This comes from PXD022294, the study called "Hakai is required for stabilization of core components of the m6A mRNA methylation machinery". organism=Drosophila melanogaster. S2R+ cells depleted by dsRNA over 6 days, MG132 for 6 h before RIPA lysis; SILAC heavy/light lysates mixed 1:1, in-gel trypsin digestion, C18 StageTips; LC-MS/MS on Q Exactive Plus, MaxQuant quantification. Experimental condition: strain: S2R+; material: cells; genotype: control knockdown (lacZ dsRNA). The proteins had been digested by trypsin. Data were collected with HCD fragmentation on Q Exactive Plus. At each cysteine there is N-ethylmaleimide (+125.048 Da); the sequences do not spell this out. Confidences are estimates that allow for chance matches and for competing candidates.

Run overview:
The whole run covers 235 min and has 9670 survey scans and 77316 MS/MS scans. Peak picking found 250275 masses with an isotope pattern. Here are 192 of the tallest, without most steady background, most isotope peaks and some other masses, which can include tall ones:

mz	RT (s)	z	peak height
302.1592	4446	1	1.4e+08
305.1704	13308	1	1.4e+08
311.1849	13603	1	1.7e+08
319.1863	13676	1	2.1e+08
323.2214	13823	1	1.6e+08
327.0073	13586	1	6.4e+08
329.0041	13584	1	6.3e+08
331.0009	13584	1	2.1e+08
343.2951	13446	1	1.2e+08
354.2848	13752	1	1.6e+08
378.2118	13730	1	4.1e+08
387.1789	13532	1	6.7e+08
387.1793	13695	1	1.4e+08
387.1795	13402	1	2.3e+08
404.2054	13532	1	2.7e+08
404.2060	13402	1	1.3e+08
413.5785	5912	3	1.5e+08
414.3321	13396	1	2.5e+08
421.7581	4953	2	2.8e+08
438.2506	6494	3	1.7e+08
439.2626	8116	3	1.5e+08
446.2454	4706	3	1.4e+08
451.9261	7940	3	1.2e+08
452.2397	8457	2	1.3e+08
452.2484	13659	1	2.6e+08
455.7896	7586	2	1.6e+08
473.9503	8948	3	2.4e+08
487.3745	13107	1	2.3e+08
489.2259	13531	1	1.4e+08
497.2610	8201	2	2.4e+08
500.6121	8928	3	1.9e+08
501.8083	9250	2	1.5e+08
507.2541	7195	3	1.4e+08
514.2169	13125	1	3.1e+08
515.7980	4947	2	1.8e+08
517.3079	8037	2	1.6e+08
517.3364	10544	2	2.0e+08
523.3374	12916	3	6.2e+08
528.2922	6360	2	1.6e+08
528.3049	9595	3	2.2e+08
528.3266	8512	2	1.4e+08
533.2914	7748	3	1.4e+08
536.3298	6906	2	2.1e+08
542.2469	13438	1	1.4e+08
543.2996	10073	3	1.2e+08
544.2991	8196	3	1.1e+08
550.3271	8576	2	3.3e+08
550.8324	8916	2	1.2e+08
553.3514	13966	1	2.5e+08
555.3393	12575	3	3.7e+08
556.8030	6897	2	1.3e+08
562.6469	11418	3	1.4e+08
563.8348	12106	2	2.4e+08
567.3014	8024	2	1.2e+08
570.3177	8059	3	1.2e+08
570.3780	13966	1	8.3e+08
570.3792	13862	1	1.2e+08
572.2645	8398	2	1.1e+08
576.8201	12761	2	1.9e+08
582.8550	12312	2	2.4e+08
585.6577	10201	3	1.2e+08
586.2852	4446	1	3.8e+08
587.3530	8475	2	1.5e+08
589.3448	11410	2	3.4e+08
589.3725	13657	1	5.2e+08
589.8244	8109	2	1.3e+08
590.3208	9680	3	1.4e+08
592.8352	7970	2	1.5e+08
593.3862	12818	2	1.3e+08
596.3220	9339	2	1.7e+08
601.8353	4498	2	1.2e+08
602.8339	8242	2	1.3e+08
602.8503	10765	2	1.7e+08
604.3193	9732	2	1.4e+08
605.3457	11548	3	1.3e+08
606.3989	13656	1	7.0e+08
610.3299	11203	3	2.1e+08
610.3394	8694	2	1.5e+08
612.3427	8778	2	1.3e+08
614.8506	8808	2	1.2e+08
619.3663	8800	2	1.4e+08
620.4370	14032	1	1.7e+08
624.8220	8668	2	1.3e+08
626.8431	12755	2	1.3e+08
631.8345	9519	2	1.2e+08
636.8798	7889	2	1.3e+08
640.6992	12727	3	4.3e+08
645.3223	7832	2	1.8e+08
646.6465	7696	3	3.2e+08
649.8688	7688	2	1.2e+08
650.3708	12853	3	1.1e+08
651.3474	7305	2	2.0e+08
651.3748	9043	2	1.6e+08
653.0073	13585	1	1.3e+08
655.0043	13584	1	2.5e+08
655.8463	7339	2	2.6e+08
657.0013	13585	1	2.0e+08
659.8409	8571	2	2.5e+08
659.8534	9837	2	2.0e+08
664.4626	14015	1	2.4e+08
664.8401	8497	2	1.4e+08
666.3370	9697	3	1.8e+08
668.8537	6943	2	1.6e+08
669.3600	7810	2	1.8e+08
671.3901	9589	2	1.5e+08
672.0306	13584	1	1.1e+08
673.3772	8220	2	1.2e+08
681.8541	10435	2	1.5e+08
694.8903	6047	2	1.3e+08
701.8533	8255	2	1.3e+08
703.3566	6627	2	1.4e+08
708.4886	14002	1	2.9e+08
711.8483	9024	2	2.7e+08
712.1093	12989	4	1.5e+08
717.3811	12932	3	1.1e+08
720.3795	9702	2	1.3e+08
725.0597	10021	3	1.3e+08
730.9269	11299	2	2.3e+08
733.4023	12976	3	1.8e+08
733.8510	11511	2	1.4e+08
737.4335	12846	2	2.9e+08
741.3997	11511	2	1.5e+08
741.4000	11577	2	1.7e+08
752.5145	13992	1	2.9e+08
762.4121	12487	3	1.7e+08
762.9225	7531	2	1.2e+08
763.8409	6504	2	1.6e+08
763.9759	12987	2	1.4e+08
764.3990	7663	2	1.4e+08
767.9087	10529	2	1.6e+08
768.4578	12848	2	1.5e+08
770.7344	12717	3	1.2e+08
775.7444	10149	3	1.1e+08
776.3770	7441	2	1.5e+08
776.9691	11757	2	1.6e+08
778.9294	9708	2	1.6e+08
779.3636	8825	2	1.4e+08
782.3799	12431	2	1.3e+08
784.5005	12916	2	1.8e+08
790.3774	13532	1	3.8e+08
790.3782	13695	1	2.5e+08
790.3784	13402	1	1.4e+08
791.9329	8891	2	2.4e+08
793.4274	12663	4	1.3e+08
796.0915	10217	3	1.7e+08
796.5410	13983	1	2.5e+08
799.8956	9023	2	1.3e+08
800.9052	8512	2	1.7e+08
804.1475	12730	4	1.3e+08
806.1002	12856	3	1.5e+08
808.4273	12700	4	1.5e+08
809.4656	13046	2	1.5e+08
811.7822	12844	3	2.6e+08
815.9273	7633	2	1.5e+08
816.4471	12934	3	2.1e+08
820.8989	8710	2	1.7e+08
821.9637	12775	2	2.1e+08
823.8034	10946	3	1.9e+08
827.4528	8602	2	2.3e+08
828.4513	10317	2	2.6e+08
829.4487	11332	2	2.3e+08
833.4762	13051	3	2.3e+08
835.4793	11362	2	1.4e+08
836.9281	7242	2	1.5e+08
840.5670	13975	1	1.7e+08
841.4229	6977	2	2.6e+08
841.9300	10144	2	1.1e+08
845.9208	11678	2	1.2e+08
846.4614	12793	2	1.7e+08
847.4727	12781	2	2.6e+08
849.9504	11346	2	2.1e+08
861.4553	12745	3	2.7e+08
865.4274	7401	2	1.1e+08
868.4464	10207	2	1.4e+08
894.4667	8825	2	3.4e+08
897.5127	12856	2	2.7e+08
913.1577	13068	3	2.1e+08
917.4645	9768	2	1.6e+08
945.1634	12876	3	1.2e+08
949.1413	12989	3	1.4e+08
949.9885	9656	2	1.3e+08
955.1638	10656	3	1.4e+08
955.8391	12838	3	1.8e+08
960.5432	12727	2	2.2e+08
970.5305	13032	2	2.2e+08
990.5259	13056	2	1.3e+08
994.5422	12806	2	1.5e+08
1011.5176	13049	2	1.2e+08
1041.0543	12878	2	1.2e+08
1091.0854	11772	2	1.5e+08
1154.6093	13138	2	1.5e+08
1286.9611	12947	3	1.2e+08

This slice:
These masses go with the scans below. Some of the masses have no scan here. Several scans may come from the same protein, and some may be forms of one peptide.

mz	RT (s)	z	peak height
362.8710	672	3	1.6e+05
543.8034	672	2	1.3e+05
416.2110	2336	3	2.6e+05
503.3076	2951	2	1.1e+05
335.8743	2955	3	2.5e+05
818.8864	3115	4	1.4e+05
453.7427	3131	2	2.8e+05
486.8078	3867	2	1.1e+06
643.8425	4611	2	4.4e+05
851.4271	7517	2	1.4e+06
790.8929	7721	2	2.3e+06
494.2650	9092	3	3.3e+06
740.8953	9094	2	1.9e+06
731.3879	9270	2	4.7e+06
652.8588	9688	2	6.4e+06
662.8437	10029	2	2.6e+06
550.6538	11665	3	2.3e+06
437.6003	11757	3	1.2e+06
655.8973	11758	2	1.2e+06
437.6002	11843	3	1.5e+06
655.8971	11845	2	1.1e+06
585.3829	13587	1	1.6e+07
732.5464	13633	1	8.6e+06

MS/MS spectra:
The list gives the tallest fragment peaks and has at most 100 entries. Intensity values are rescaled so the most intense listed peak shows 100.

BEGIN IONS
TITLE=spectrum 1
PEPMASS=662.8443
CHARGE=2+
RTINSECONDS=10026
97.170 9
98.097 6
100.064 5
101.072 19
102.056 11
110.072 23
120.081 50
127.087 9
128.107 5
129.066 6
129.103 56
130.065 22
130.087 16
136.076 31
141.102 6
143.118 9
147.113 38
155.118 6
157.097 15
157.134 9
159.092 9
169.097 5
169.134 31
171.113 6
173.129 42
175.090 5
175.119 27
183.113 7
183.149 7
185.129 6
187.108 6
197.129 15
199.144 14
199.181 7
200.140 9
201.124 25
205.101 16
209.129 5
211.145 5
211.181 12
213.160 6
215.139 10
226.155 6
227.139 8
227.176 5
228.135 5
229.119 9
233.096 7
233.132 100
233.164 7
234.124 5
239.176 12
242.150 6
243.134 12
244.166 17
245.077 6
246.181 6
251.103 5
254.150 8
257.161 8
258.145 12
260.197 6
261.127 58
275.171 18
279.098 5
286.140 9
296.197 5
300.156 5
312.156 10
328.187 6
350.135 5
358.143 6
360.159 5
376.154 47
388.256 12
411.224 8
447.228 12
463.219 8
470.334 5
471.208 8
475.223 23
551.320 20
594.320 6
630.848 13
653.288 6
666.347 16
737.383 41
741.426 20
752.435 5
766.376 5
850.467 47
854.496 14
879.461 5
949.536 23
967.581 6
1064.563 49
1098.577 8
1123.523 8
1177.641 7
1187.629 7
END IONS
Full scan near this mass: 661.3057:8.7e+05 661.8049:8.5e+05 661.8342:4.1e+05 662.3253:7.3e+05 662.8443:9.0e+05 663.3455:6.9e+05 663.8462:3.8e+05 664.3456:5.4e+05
Rank 1: M[Oxidation]LDVLADYLQK
Confidence: confident
What each peak is:
imm. Q	101.072
y1-H2O	129.103
y1-NH3	130.087
imm. Y	136.076
y1	147.113
b2-CH4SO	197.129
a2	233.132
y2-H2O	257.161
y2-NH3	258.145
b2	261.127
y2	275.171
int. LAD	300.156
b3-CH4SO	312.156
int. LDV	328.187
int. ADY	350.135
b3-H2O	358.143
b3	376.154
y3	388.256
b4-CH4SO	411.224
a4	447.228
int. LADY	463.219
b4	475.223
y4	551.320
p-CH4SO++	630.848
y5	666.347
y6	737.383
y7	850.467
y8	949.536
y9	1064.563
y10	1177.641

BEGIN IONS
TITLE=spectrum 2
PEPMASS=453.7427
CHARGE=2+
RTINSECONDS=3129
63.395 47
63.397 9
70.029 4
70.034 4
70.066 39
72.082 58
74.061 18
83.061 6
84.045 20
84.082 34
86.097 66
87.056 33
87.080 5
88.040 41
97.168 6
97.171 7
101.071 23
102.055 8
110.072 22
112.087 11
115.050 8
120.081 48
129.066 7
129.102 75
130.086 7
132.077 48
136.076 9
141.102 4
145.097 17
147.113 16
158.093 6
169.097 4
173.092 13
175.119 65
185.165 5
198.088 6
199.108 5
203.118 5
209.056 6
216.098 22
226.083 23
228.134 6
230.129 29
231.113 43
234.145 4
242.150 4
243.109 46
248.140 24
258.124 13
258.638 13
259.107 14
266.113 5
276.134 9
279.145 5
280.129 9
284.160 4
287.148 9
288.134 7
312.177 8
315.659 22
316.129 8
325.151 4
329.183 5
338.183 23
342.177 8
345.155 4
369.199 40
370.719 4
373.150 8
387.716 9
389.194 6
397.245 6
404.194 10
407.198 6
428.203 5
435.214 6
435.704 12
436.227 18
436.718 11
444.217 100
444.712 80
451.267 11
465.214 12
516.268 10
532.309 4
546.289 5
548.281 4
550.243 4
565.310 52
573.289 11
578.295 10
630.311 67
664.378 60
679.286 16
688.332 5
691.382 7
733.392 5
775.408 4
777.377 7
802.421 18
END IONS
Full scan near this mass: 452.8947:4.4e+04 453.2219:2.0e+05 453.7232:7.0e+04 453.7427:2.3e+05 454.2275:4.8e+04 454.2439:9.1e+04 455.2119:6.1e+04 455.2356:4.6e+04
Rank 1: NQVNIYR
Confidence: fairly confident
What each peak is:
imm. V	72.082
imm. Q-NH3	84.045
imm. L/I	86.097
a1	87.056
imm. Q	101.071
imm. R-NH3	112.087
imm. Y	136.076
y1-NH3	158.093
y1	175.119
b2-NH3	226.083
b2	243.109
b3-NH3	325.151
y2	338.183
b3	342.177
y3	451.267
y4-NH3	548.281
y4	565.310
y5	664.378
y6-NH3	775.408
Likely co-fragmented peptide: QFGGFGHR/2 at m/z 453.22, with b2 276.134, y2 312.177, y3 369.199, y4 516.268, y5 573.289, y6 630.311, y7 777.377

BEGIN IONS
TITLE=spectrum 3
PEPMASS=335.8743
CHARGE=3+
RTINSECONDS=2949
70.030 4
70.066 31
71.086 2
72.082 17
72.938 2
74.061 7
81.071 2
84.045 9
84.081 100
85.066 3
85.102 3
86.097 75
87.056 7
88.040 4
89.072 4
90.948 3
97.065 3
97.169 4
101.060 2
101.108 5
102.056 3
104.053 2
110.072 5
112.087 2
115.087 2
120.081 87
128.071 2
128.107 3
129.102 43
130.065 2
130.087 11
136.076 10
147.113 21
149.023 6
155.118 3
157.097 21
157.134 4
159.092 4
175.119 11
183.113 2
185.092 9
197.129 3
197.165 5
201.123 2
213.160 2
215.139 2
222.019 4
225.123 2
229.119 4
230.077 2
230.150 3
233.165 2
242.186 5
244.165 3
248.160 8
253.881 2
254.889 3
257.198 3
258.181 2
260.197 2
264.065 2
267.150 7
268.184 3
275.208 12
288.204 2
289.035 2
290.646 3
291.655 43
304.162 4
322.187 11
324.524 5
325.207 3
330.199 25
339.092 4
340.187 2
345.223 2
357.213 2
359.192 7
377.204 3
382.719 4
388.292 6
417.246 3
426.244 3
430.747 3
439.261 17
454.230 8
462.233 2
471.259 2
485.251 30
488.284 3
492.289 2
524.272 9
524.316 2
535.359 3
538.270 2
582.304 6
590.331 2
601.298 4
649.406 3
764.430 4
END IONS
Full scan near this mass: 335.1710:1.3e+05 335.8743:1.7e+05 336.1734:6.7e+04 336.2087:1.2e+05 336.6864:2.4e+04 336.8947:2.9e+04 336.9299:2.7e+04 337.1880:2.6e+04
Rank 1: KLDNFIKK
Confidence: confident
What each peak is:
y1++	74.061
imm. K-NH3	84.081
imm. L/I	86.097
imm. N	87.056
imm. D	88.040
a1	101.108
imm. F	120.081
y1-H2O	129.102
y1-NH3	130.087
y1	147.113
b2	242.186
y2-H2O	257.198
y2-NH3	258.181
y4++	268.184
y2	275.208
y5++	325.207
p-NH3+++	330.199
b3-NH3	340.187
b3	357.213
y6++	382.719
y3	388.292
y7-NH3++	430.747
y7++	439.261
b4-NH3	454.230
b4	471.259
y4	535.359
b5-NH3	601.298
y5	649.406
y6	764.430

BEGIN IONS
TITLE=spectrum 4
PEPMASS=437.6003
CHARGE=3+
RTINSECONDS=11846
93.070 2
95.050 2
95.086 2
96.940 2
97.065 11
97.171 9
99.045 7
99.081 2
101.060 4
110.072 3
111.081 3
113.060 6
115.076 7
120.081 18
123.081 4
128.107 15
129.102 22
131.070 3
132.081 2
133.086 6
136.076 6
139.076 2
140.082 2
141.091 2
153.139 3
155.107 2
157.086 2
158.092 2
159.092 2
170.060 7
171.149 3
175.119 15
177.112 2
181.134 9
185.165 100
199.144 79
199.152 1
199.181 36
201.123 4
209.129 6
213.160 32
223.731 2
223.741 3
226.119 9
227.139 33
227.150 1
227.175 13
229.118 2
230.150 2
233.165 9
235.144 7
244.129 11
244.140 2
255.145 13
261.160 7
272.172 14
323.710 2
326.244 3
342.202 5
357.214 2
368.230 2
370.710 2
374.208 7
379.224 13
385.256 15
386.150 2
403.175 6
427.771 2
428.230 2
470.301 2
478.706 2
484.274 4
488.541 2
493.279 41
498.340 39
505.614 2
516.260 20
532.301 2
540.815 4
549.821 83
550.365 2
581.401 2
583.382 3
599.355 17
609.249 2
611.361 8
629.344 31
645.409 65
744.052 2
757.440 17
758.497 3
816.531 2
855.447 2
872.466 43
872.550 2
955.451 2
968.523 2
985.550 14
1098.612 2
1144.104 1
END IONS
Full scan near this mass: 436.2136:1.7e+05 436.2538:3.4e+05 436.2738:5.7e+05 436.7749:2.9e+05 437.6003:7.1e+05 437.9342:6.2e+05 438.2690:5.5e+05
Rank 1: LVLLDKLLCR
Confidence: confident
What each peak is:
y1-NH3	158.092
y1	175.119
a2	185.165
int. LL-CO	199.181
int. LD-CO	201.123
b2	213.160
int. LL	227.175
int. LD	229.118
int. DK	244.129
b3	326.244
int. LLD	342.202
int. LDK	357.214
y5-NH3++	370.710
y5++	379.224
y2-NH3	386.150
y2	403.175
int. LLDK	470.301
y7-H2O++	484.274
y7++	493.279
y3	516.260
y8-H2O++	540.815
y8++	549.821
y9++	599.355
y4	629.344
y5	757.440
y6-NH3	855.447
y6	872.466
y7-NH3	968.523
y7	985.550

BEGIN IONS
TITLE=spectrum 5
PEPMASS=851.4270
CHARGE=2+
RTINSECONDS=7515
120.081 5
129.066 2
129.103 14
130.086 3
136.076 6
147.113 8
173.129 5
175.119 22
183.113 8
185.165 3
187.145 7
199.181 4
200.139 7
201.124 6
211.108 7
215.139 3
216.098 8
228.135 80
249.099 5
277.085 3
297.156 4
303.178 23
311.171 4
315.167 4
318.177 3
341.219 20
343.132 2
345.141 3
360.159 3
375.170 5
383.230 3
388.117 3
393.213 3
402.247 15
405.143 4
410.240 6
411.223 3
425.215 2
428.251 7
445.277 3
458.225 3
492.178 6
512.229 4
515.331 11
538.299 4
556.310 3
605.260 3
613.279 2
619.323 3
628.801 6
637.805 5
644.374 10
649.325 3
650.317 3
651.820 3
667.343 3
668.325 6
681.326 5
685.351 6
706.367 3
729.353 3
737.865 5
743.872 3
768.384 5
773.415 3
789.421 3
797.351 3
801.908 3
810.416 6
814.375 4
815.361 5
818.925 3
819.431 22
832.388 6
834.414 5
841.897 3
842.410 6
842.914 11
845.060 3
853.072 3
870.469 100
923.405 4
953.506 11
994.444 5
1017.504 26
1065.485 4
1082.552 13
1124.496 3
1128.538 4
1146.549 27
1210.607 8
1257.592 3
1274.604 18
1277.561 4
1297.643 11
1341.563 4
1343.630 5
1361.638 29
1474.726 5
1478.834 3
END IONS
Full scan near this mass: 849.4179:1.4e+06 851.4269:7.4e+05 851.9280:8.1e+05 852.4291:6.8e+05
Rank 1: LNLSQEM[Oxidation]PEELVQR
Confidence: confident
What each peak is:
int. LS-CO	173.129
y1	175.119
int. LS-H2O	183.113
a2	200.139
int. LS	201.124
b2-NH3	211.108
int. SQ	216.098
b2	228.135
int. EM[Oxidation]	277.085
int. NLS-H2O	297.156
y2	303.178
int. NLS	315.167
b3	341.219
int. SQE	345.141
y3	402.247
int. QEM[Oxidation]	405.143
b4-H2O	410.240
b4-NH3	411.223
b4	428.251
int. LSQE	458.225
int. SQEM[Oxidation]	492.178
y4	515.331
b5-H2O	538.299
b5	556.310
y10-H2O++	628.801
y10++	637.805
y5	644.374
y11-CH4SO++	649.325
b6-H2O	667.343
b6-NH3	668.325
y11++	681.326
b6	685.351
y12-NH3++	729.353
y12++	737.865
y6	773.415
b7-H2O	814.375
b7-NH3	815.361
p-CH4SO++	819.431
b7	832.388
p-NH3++	842.914
y7	870.469
y8-CH4SO	953.506
y8	1017.504
y9-CH4SO	1082.552
y9-H2O	1128.538
y9	1146.549
y10-CH4SO	1210.607
y10	1274.604
y11-CH4SO	1297.643
y11-H2O	1343.630
y11	1361.638
y12	1474.726

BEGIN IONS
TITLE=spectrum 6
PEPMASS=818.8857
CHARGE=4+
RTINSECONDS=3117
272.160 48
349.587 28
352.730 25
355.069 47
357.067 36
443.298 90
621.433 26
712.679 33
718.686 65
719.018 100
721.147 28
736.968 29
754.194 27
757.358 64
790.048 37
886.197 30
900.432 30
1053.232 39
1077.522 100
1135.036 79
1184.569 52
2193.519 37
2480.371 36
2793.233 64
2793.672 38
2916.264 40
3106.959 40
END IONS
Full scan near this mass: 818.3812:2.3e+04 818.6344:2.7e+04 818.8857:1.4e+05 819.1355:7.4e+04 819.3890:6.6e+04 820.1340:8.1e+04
Rank 1: TVAESSNSQVDPSNASPHNAPATEQHGDPAKK picked at isotope +1
Confidence: tentative
What each peak is:
b3	272.160
y4	443.298
y21+++	718.686
y21+++ isotope	719.018
y23+++	790.048
y21++	1077.522
y22++	1135.036
y23++	1184.569

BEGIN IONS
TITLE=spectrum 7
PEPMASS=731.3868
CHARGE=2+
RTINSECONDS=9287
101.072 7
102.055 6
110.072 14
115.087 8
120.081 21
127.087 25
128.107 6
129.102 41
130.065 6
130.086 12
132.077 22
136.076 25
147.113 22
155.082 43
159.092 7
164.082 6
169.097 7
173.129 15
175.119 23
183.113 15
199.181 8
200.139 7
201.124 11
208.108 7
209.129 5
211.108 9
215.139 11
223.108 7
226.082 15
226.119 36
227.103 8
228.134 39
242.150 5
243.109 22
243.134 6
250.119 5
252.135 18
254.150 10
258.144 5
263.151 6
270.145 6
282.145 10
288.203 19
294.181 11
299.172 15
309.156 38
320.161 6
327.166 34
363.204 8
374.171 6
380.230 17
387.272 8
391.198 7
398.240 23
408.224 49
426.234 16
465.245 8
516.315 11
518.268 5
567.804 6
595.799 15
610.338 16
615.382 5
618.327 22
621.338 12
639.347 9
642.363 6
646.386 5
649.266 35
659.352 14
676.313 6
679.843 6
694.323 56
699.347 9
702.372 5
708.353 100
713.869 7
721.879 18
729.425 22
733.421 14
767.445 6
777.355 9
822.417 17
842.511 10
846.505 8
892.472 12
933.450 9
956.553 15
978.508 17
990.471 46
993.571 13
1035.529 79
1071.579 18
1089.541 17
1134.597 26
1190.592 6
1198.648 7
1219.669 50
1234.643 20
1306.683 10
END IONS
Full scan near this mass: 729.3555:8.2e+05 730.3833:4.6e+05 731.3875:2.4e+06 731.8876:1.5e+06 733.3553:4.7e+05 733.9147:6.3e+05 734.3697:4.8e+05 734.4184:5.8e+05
Rank 1: NQPEFLSSGLTLR
Confidence: fairly confident
What each peak is:
imm. Q	101.072
imm. E	102.055
imm. F	120.081
y1	175.119
b2-NH3	226.082
b2	243.109
y2	288.203
y11++	610.338
y6	646.386
y7	733.421
y8	846.505
y9	993.571
y11	1219.669

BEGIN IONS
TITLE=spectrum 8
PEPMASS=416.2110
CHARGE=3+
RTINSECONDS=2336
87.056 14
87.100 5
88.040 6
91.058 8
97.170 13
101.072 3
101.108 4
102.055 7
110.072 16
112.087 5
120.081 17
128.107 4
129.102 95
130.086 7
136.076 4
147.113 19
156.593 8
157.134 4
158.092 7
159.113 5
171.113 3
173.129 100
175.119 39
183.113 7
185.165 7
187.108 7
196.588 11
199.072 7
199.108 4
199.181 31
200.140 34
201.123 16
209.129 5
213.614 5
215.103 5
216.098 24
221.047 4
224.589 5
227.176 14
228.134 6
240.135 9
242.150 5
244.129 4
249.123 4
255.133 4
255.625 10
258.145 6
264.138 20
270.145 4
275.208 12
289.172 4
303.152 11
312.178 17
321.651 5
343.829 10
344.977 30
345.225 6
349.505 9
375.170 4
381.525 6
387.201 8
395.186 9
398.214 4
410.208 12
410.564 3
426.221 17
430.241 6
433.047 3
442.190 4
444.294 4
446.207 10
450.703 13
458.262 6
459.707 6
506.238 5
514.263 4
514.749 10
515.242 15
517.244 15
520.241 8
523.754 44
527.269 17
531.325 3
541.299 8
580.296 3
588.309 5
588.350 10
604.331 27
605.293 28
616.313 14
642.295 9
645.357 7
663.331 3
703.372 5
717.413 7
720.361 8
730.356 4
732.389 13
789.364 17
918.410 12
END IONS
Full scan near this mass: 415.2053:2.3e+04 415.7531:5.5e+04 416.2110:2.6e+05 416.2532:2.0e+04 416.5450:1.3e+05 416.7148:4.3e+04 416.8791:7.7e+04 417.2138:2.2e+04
Rank 1: SLKEFDTNHR
Confidence: confident
What each peak is:
imm. N	87.056
imm. D	88.040
imm. K	101.108
imm. E	102.055
imm. H	110.072
imm. R-NH3	112.087
imm. F	120.081
y2++	156.593
y1-NH3	158.092
a2	173.129
y1	175.119
b2-H2O	183.113
b2	201.123
y3++	213.614
int. TN	216.098
int. KE-H2O	240.135
y4-H2O++	255.133
y4-NH3++	255.625
int. KE	258.145
y4++	264.138
y2	312.178
y5++	321.651
y8+++	349.505
y9+++	387.201
y6++	395.186
p-H2O+++	410.208
y3	426.221
y7-H2O++	450.703
b4	458.262
y7++	459.707
y8-H2O++	514.749
y8-NH3++	515.242
int. KEFD	520.241
y8++	523.754
y4	527.269
y9++	580.296
b5-NH3	588.309
y5	642.295
b6	720.361
y6	789.364
y7	918.410

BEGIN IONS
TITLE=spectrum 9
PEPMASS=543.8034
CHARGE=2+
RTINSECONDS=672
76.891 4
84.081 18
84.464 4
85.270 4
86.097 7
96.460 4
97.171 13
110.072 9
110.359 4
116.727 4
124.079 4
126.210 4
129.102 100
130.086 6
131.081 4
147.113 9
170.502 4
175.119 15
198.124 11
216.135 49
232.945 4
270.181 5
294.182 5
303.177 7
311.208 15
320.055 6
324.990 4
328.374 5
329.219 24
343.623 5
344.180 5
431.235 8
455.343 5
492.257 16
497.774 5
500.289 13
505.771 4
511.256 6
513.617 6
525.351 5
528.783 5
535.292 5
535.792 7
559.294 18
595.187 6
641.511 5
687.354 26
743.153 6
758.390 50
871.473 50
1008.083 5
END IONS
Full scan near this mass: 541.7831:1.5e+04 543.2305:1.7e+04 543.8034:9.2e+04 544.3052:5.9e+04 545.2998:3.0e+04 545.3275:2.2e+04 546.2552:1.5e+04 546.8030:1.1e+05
Rank 1: SKLAQQQQR
Confidence: confident
What each peak is:
imm. K-NH3	84.081
imm. L/I	86.097
y1	175.119
b2-H2O	198.124
b2	216.135
y2	303.177
b3-H2O	311.208
b3	329.219
y5++	344.180
y3	431.235
y8++	500.289
p-NH3++	535.292
y4	559.294
y5	687.354
y6	758.390
y7	871.473

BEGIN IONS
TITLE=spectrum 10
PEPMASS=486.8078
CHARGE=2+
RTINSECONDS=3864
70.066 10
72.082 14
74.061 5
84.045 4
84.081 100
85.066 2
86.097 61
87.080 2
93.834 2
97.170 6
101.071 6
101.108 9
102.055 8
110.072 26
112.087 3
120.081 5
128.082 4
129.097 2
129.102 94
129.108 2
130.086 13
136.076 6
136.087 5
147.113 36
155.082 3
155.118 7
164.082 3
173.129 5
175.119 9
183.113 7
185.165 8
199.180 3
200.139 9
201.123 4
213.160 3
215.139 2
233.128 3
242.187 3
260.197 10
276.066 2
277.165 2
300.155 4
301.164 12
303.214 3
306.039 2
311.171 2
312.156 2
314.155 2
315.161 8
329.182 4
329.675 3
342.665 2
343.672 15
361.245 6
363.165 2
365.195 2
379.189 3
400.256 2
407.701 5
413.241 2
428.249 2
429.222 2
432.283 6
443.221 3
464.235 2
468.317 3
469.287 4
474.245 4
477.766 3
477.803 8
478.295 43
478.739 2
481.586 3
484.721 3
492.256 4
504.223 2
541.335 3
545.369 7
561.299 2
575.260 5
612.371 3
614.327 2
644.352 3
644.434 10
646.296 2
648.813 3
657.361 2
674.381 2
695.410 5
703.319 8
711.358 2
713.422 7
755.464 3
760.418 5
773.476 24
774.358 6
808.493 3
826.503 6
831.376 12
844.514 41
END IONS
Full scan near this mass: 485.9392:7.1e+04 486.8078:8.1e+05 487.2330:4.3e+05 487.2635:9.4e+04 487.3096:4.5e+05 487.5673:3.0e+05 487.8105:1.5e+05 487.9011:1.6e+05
Rank 1: KAEVLATLK
Confidence: confident
What each peak is:
imm. V	72.082
imm. T	74.061
imm. E-H2O	84.045
imm. K-NH3	84.081
imm. L/I	86.097
a1	101.108
imm. E	102.055
y1-H2O	129.102
y1-NH3	130.086
y1	147.113
b2-NH3	183.113
int. VL-CO	185.165
b2	200.139
int. VL	213.160
int. TL	215.139
y2-H2O	242.187
y2	260.197
int. AEV	300.155
b3-H2O	311.171
b3-NH3	312.156
b3	329.182
y3	361.245
a4	400.256
int. AEVL	413.241
b4	428.249
y4	432.283
p-H2O++	477.803
p-NH3++	478.295
b5	541.335
y5	545.369
b6	612.371
y6	644.434
b7-H2O	695.410
b7	713.422
y7-H2O	755.464
y7	773.476
b8-H2O	808.493
b8	826.503
y8	844.514

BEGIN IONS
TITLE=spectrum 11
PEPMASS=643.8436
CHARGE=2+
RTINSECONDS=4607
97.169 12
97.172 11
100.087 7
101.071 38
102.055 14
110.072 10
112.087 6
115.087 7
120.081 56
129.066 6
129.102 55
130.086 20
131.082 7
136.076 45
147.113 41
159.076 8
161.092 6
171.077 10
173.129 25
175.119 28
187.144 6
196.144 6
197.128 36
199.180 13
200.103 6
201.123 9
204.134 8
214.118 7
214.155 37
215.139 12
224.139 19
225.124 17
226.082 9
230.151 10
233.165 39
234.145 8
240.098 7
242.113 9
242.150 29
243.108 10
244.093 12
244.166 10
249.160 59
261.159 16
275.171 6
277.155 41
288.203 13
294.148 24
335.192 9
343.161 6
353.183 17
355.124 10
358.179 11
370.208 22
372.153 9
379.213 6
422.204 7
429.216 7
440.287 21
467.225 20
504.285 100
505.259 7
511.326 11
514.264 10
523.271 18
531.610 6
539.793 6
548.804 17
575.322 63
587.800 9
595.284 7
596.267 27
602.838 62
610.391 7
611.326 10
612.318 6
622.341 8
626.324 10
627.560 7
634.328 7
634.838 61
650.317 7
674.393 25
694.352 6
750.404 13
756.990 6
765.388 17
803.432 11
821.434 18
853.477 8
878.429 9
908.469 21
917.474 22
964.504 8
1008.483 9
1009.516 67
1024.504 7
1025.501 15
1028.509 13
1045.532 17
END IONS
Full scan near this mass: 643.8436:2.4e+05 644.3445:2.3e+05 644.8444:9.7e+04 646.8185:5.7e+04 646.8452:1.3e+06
Rank 1: QLQNEVAPIM[Oxidation]K
Confidence: confident
What each peak is:
a1	101.071
imm. E	102.055
y1-H2O	129.102
y1-NH3	130.086
y1	147.113
a2	214.155
b2-H2O	224.139
b2-NH3	225.124
y2-CH4SO	230.151
b2	242.150
y2	294.148
int. NEV	343.161
b3-NH3	353.183
int. PIM[Oxidation]	358.179
b3	370.208
int. QNE	372.153
int. APIM[Oxidation]	429.216
y4-CH4SO	440.287
b4-NH3	467.225
y4	504.285
y5-CH4SO	511.326
y9-H2O++	514.264
y9++	523.271
y5	575.322
b5-H2O	595.284
b5-NH3	596.267
y6-CH4SO	610.391
p-H2O++	634.838
y6	674.393
b6-H2O	694.352
b7-H2O	765.388
y7	803.432
y8-CH4SO	853.477
y8	917.474
y9-NH3	1028.509
y9	1045.532

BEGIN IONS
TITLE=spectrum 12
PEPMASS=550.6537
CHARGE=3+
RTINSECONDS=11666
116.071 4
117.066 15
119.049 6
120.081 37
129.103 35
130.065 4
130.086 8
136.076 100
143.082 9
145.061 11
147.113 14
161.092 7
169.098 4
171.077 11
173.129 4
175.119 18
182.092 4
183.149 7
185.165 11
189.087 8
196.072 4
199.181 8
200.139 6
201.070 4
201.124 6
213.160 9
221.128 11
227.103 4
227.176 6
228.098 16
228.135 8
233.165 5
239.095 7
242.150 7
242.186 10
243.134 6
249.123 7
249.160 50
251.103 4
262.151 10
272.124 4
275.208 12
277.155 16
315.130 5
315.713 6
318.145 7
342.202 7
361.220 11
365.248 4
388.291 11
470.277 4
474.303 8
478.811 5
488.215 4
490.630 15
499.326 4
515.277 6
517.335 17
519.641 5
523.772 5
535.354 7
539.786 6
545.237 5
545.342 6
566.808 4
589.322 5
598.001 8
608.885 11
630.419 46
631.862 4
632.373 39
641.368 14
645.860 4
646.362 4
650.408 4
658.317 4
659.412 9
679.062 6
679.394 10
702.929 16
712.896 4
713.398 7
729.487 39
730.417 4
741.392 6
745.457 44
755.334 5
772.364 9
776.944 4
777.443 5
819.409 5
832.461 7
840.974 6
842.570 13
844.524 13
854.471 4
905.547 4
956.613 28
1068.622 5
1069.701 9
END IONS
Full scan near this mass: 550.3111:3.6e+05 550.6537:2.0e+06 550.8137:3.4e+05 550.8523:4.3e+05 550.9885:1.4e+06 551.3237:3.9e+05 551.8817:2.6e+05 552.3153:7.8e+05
Rank 1: GSTSTFLNIVIELKK
Confidence: confident
What each peak is:
a2	117.066
imm. F	120.081
y1-H2O	129.103
y1-NH3	130.086
b2	145.061
y1	147.113
b3-H2O	228.098
y2	275.208
b4-H2O	315.130
y5++	315.713
int. VIE	342.202
y6++	365.248
y3	388.291
y8++	478.811
y4-H2O	499.326
y4	517.335
y9++	535.354
y10++	608.885
y5	630.419
y11-H2O++	650.408
y11++	659.412
y12++	702.929
y6	729.487
y7	842.570
y8	956.613
y9	1069.701

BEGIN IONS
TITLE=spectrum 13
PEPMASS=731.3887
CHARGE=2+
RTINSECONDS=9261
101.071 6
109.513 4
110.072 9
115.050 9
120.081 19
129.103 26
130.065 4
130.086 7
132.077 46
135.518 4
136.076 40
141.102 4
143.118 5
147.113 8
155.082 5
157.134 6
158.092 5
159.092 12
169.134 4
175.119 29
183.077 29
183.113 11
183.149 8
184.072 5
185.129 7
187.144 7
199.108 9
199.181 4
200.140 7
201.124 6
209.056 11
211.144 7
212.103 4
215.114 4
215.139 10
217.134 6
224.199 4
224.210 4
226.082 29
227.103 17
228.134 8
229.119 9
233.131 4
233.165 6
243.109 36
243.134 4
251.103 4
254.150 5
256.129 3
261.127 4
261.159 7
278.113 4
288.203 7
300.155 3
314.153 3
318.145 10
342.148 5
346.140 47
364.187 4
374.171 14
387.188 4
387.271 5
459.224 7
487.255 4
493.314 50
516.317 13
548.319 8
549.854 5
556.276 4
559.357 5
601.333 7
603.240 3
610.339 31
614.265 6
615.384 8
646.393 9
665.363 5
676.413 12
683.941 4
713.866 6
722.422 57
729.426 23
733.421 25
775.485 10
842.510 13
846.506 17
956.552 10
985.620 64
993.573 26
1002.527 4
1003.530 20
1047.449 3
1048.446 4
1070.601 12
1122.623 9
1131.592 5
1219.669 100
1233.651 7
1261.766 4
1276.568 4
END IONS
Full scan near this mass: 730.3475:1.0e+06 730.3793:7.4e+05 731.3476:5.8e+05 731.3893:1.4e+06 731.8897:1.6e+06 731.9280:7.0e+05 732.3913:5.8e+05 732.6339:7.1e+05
Same precursor as scan 7 and at about the same time. The peaks in common include scan 7's y1, y2, y6, y7, y8, y9, y11 and y11++.
Rank 1: NQPEFLSSGLTLR
Confidence: confident
What each peak is:
imm. Q	101.071
imm. F	120.081
y1-NH3	158.092
y1	175.119
a2	215.114
b2-NH3	226.082
b2	243.109
y2	288.203
int. PEF	374.171
int. PEFL	487.255
y5	559.357
y11-H2O++	601.333
y11++	610.339
y6	646.393
y12-H2O++	665.363
y7	733.421
y8	846.506
y9	993.573
y10	1122.623
y11	1219.669

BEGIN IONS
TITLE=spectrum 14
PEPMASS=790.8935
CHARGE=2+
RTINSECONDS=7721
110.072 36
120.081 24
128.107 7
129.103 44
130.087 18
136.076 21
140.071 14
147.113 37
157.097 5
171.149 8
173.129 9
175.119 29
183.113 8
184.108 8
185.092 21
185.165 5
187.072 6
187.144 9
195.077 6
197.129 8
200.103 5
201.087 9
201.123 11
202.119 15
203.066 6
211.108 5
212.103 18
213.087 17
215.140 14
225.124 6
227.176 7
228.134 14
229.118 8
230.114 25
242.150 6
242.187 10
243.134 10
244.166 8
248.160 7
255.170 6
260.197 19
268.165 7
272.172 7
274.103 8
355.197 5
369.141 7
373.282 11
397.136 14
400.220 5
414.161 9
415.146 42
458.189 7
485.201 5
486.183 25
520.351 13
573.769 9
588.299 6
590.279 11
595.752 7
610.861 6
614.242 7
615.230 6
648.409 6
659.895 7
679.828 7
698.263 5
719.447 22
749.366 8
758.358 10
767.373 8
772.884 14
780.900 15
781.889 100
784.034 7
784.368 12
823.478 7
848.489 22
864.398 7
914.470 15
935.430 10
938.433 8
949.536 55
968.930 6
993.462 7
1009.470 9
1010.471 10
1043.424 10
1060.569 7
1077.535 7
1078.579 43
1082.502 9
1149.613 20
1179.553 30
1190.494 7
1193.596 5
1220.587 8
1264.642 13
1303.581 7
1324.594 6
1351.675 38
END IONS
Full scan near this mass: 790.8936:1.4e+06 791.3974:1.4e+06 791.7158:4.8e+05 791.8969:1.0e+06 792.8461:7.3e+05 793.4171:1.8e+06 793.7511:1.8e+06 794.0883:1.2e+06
Rank 1: QTSDAETEAQFLIK
Confidence: confident
What each peak is:
imm. F	120.081
y1-H2O	129.103
y1-NH3	130.087
y1	147.113
int. DA	187.072
int. AQ	200.103
int. AE	201.087
a2	202.119
int. SD	203.066
b2-H2O	212.103
b2-NH3	213.087
int. LI	227.176
b2	230.114
y2-H2O	242.187
y2	260.197
int. SDA	274.103
y3	373.282
b4-H2O	414.161
b4-NH3	415.146
b5-H2O	485.201
b5-NH3	486.183
y4	520.351
b6-H2O	614.242
b6-NH3	615.230
y5	648.409
y6	719.447
p-H2O++	781.889
y7	848.489
y8	949.536
b10-H2O	1043.424
y9-H2O	1060.569
y9	1078.579
y10	1149.613
b11-H2O	1190.494
y11	1264.642
b12-H2O	1303.581
y12	1351.675

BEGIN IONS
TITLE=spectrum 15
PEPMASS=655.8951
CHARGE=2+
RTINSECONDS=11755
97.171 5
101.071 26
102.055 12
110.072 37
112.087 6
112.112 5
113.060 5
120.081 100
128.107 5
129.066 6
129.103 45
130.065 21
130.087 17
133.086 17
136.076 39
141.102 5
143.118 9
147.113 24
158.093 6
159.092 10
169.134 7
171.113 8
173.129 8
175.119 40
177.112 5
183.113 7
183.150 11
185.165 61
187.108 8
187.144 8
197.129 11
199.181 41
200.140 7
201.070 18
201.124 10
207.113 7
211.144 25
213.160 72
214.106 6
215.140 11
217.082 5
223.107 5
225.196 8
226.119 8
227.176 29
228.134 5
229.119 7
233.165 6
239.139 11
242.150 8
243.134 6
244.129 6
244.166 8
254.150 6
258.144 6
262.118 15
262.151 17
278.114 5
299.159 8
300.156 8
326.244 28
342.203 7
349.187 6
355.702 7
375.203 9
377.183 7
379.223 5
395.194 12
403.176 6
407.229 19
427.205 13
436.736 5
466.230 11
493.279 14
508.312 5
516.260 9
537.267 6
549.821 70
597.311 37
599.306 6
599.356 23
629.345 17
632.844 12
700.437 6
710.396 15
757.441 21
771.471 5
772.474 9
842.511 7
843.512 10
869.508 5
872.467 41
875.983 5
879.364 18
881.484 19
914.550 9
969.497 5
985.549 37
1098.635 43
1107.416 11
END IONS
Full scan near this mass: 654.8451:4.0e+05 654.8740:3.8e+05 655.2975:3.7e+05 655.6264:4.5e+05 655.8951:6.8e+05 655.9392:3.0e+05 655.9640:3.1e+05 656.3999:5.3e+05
Same neutral mass as scan 4, in a different charge state, but 2 min earlier. Shared peaks include scan 4's y4, y5, y5++, y6, y7, y7++, y8++ and y9++.
Rank 1: LVLLDKLLCR
Confidence: confident
What each peak is:
imm. R-NH3	112.087
y1-NH3	158.093
y1	175.119
a2	185.165
b2	213.160
b3	326.244
int. LLD	342.203
y5++	379.223
y2	403.176
y6++	436.736
y7++	493.279
y3	516.260
y8++	549.821
y9++	599.356
y4	629.345
y5	757.441
y6	872.467
y7	985.549
y8	1098.635

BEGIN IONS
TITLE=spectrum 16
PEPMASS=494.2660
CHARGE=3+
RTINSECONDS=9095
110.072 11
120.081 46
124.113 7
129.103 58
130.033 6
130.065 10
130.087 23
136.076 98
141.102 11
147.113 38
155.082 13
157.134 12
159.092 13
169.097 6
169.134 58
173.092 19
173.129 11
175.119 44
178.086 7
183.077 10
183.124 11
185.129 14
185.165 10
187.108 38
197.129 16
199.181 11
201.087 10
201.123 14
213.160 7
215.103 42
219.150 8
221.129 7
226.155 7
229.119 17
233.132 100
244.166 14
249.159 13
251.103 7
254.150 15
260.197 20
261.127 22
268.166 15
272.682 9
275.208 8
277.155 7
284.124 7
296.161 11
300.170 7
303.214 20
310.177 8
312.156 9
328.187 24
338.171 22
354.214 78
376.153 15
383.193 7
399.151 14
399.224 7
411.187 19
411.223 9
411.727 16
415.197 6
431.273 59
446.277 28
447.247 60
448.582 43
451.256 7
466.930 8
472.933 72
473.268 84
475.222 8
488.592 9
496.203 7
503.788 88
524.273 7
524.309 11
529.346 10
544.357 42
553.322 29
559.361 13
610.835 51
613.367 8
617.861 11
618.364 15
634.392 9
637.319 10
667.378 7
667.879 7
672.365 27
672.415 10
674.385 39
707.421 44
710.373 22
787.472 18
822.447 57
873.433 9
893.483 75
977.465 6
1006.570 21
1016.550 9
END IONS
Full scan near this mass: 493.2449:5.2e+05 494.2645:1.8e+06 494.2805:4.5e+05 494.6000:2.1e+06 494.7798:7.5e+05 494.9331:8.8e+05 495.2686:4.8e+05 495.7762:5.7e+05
Compared with scan 1, the neutral mass is about 156.10 Da heavier. Shared peaks include that scan's b2, b3 and b4. Shifted by that mass: scan 1's y1 to 303.214 (y2 here), y2 to 431.273 (y3 here), y3 to 544.357 (y4 here), y4 to 707.421 (y5 here), y5 to 822.447 (y6 here).
Rank 1: M[Oxidation]LDVLADYLQKR
Confidence: confident
What each peak is:
imm. Y	136.076
int. LA-CO	157.134
y1	175.119
int. LA	185.129
int. VL-CO	185.165
int. DV-CO	187.108
b2-CH4SO	197.129
int. LD-CO	201.123
int. VL	213.160
int. DV	215.103
int. LD	229.119
a2	233.132
int. YL-CO	249.159
b2	261.127
y4++	272.682
int. YL	277.155
y2	303.214
b3-CH4SO	312.156
int. LDV	328.187
y5++	354.214
b3	376.153
int. DVLA	399.224
b4-CH4SO	411.223
y6++	411.727
y3	431.273
y7++	447.247
p-CH4SO+++	472.933
p-CH4SO+++ isotope	473.268
b4	475.222
p-NH3+++	488.592
y8++	503.788
b5-CH4SO	524.309
y4	544.357
y9++	553.322
y10++	610.835
y11++	667.378
y11++ isotope	667.879
y5	707.421
b7-CH4SO	710.373
y6	822.447
b8-CH4SO	873.433
y7	893.483
y8	1006.570

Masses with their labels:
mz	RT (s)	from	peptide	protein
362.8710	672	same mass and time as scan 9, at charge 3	SKLAQQQQR	Chd1
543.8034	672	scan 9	SKLAQQQQR	Chd1
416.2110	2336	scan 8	SLKEFDTNHR	Chd1
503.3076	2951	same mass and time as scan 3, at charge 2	KLDNFIKK	Chd1
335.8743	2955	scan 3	KLDNFIKK	Chd1
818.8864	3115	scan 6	TVAESSNSQVDPSNASPHNAPATEQHGDPAKK picked at isotope +1 (uncertain)	a variant or close relative of Chd1, if the peptide is right
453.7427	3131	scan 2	NQVNIYR	Chd1
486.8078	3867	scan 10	KAEVLATLK	eIF3e
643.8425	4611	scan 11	QLQNEVAPIM[Oxidation]K	eIF3e
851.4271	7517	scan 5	LNLSQEM[Oxidation]PEELVQR	eIF3e
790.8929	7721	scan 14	QTSDAETEAQFLIK	a variant or close relative of Chd1
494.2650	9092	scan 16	M[Oxidation]LDVLADYLQKR	Chd1
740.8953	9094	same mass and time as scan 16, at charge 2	M[Oxidation]LDVLADYLQKR	Chd1
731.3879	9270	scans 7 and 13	NQPEFLSSGLTLR	Chd1
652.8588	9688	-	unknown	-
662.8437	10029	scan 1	M[Oxidation]LDVLADYLQK	Chd1
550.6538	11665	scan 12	GSTSTFLNIVIELKK	Chd1
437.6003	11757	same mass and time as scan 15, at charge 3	LVLLDKLLCR	Chd1
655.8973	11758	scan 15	LVLLDKLLCR	Chd1
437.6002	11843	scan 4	LVLLDKLLCR	Chd1
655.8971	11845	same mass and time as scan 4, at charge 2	LVLLDKLLCR	Chd1
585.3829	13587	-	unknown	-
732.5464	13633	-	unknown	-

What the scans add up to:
- Scans 1, 2, 3, 4, 7, 8, 9, 12, 13, 14, 15 and 16: 10 peptides of Chromodomain-helicase-DNA-binding protein 1 (Chd1, Q7KU24) or of its close relatives. Scan 6 may belong here too.
- Scans 5, 10 and 11: 3 peptides of Eukaryotic translation initiation factor 3 subunit E (eIF3e, O77410). These scans cover residues 61-94 of its 435 residues.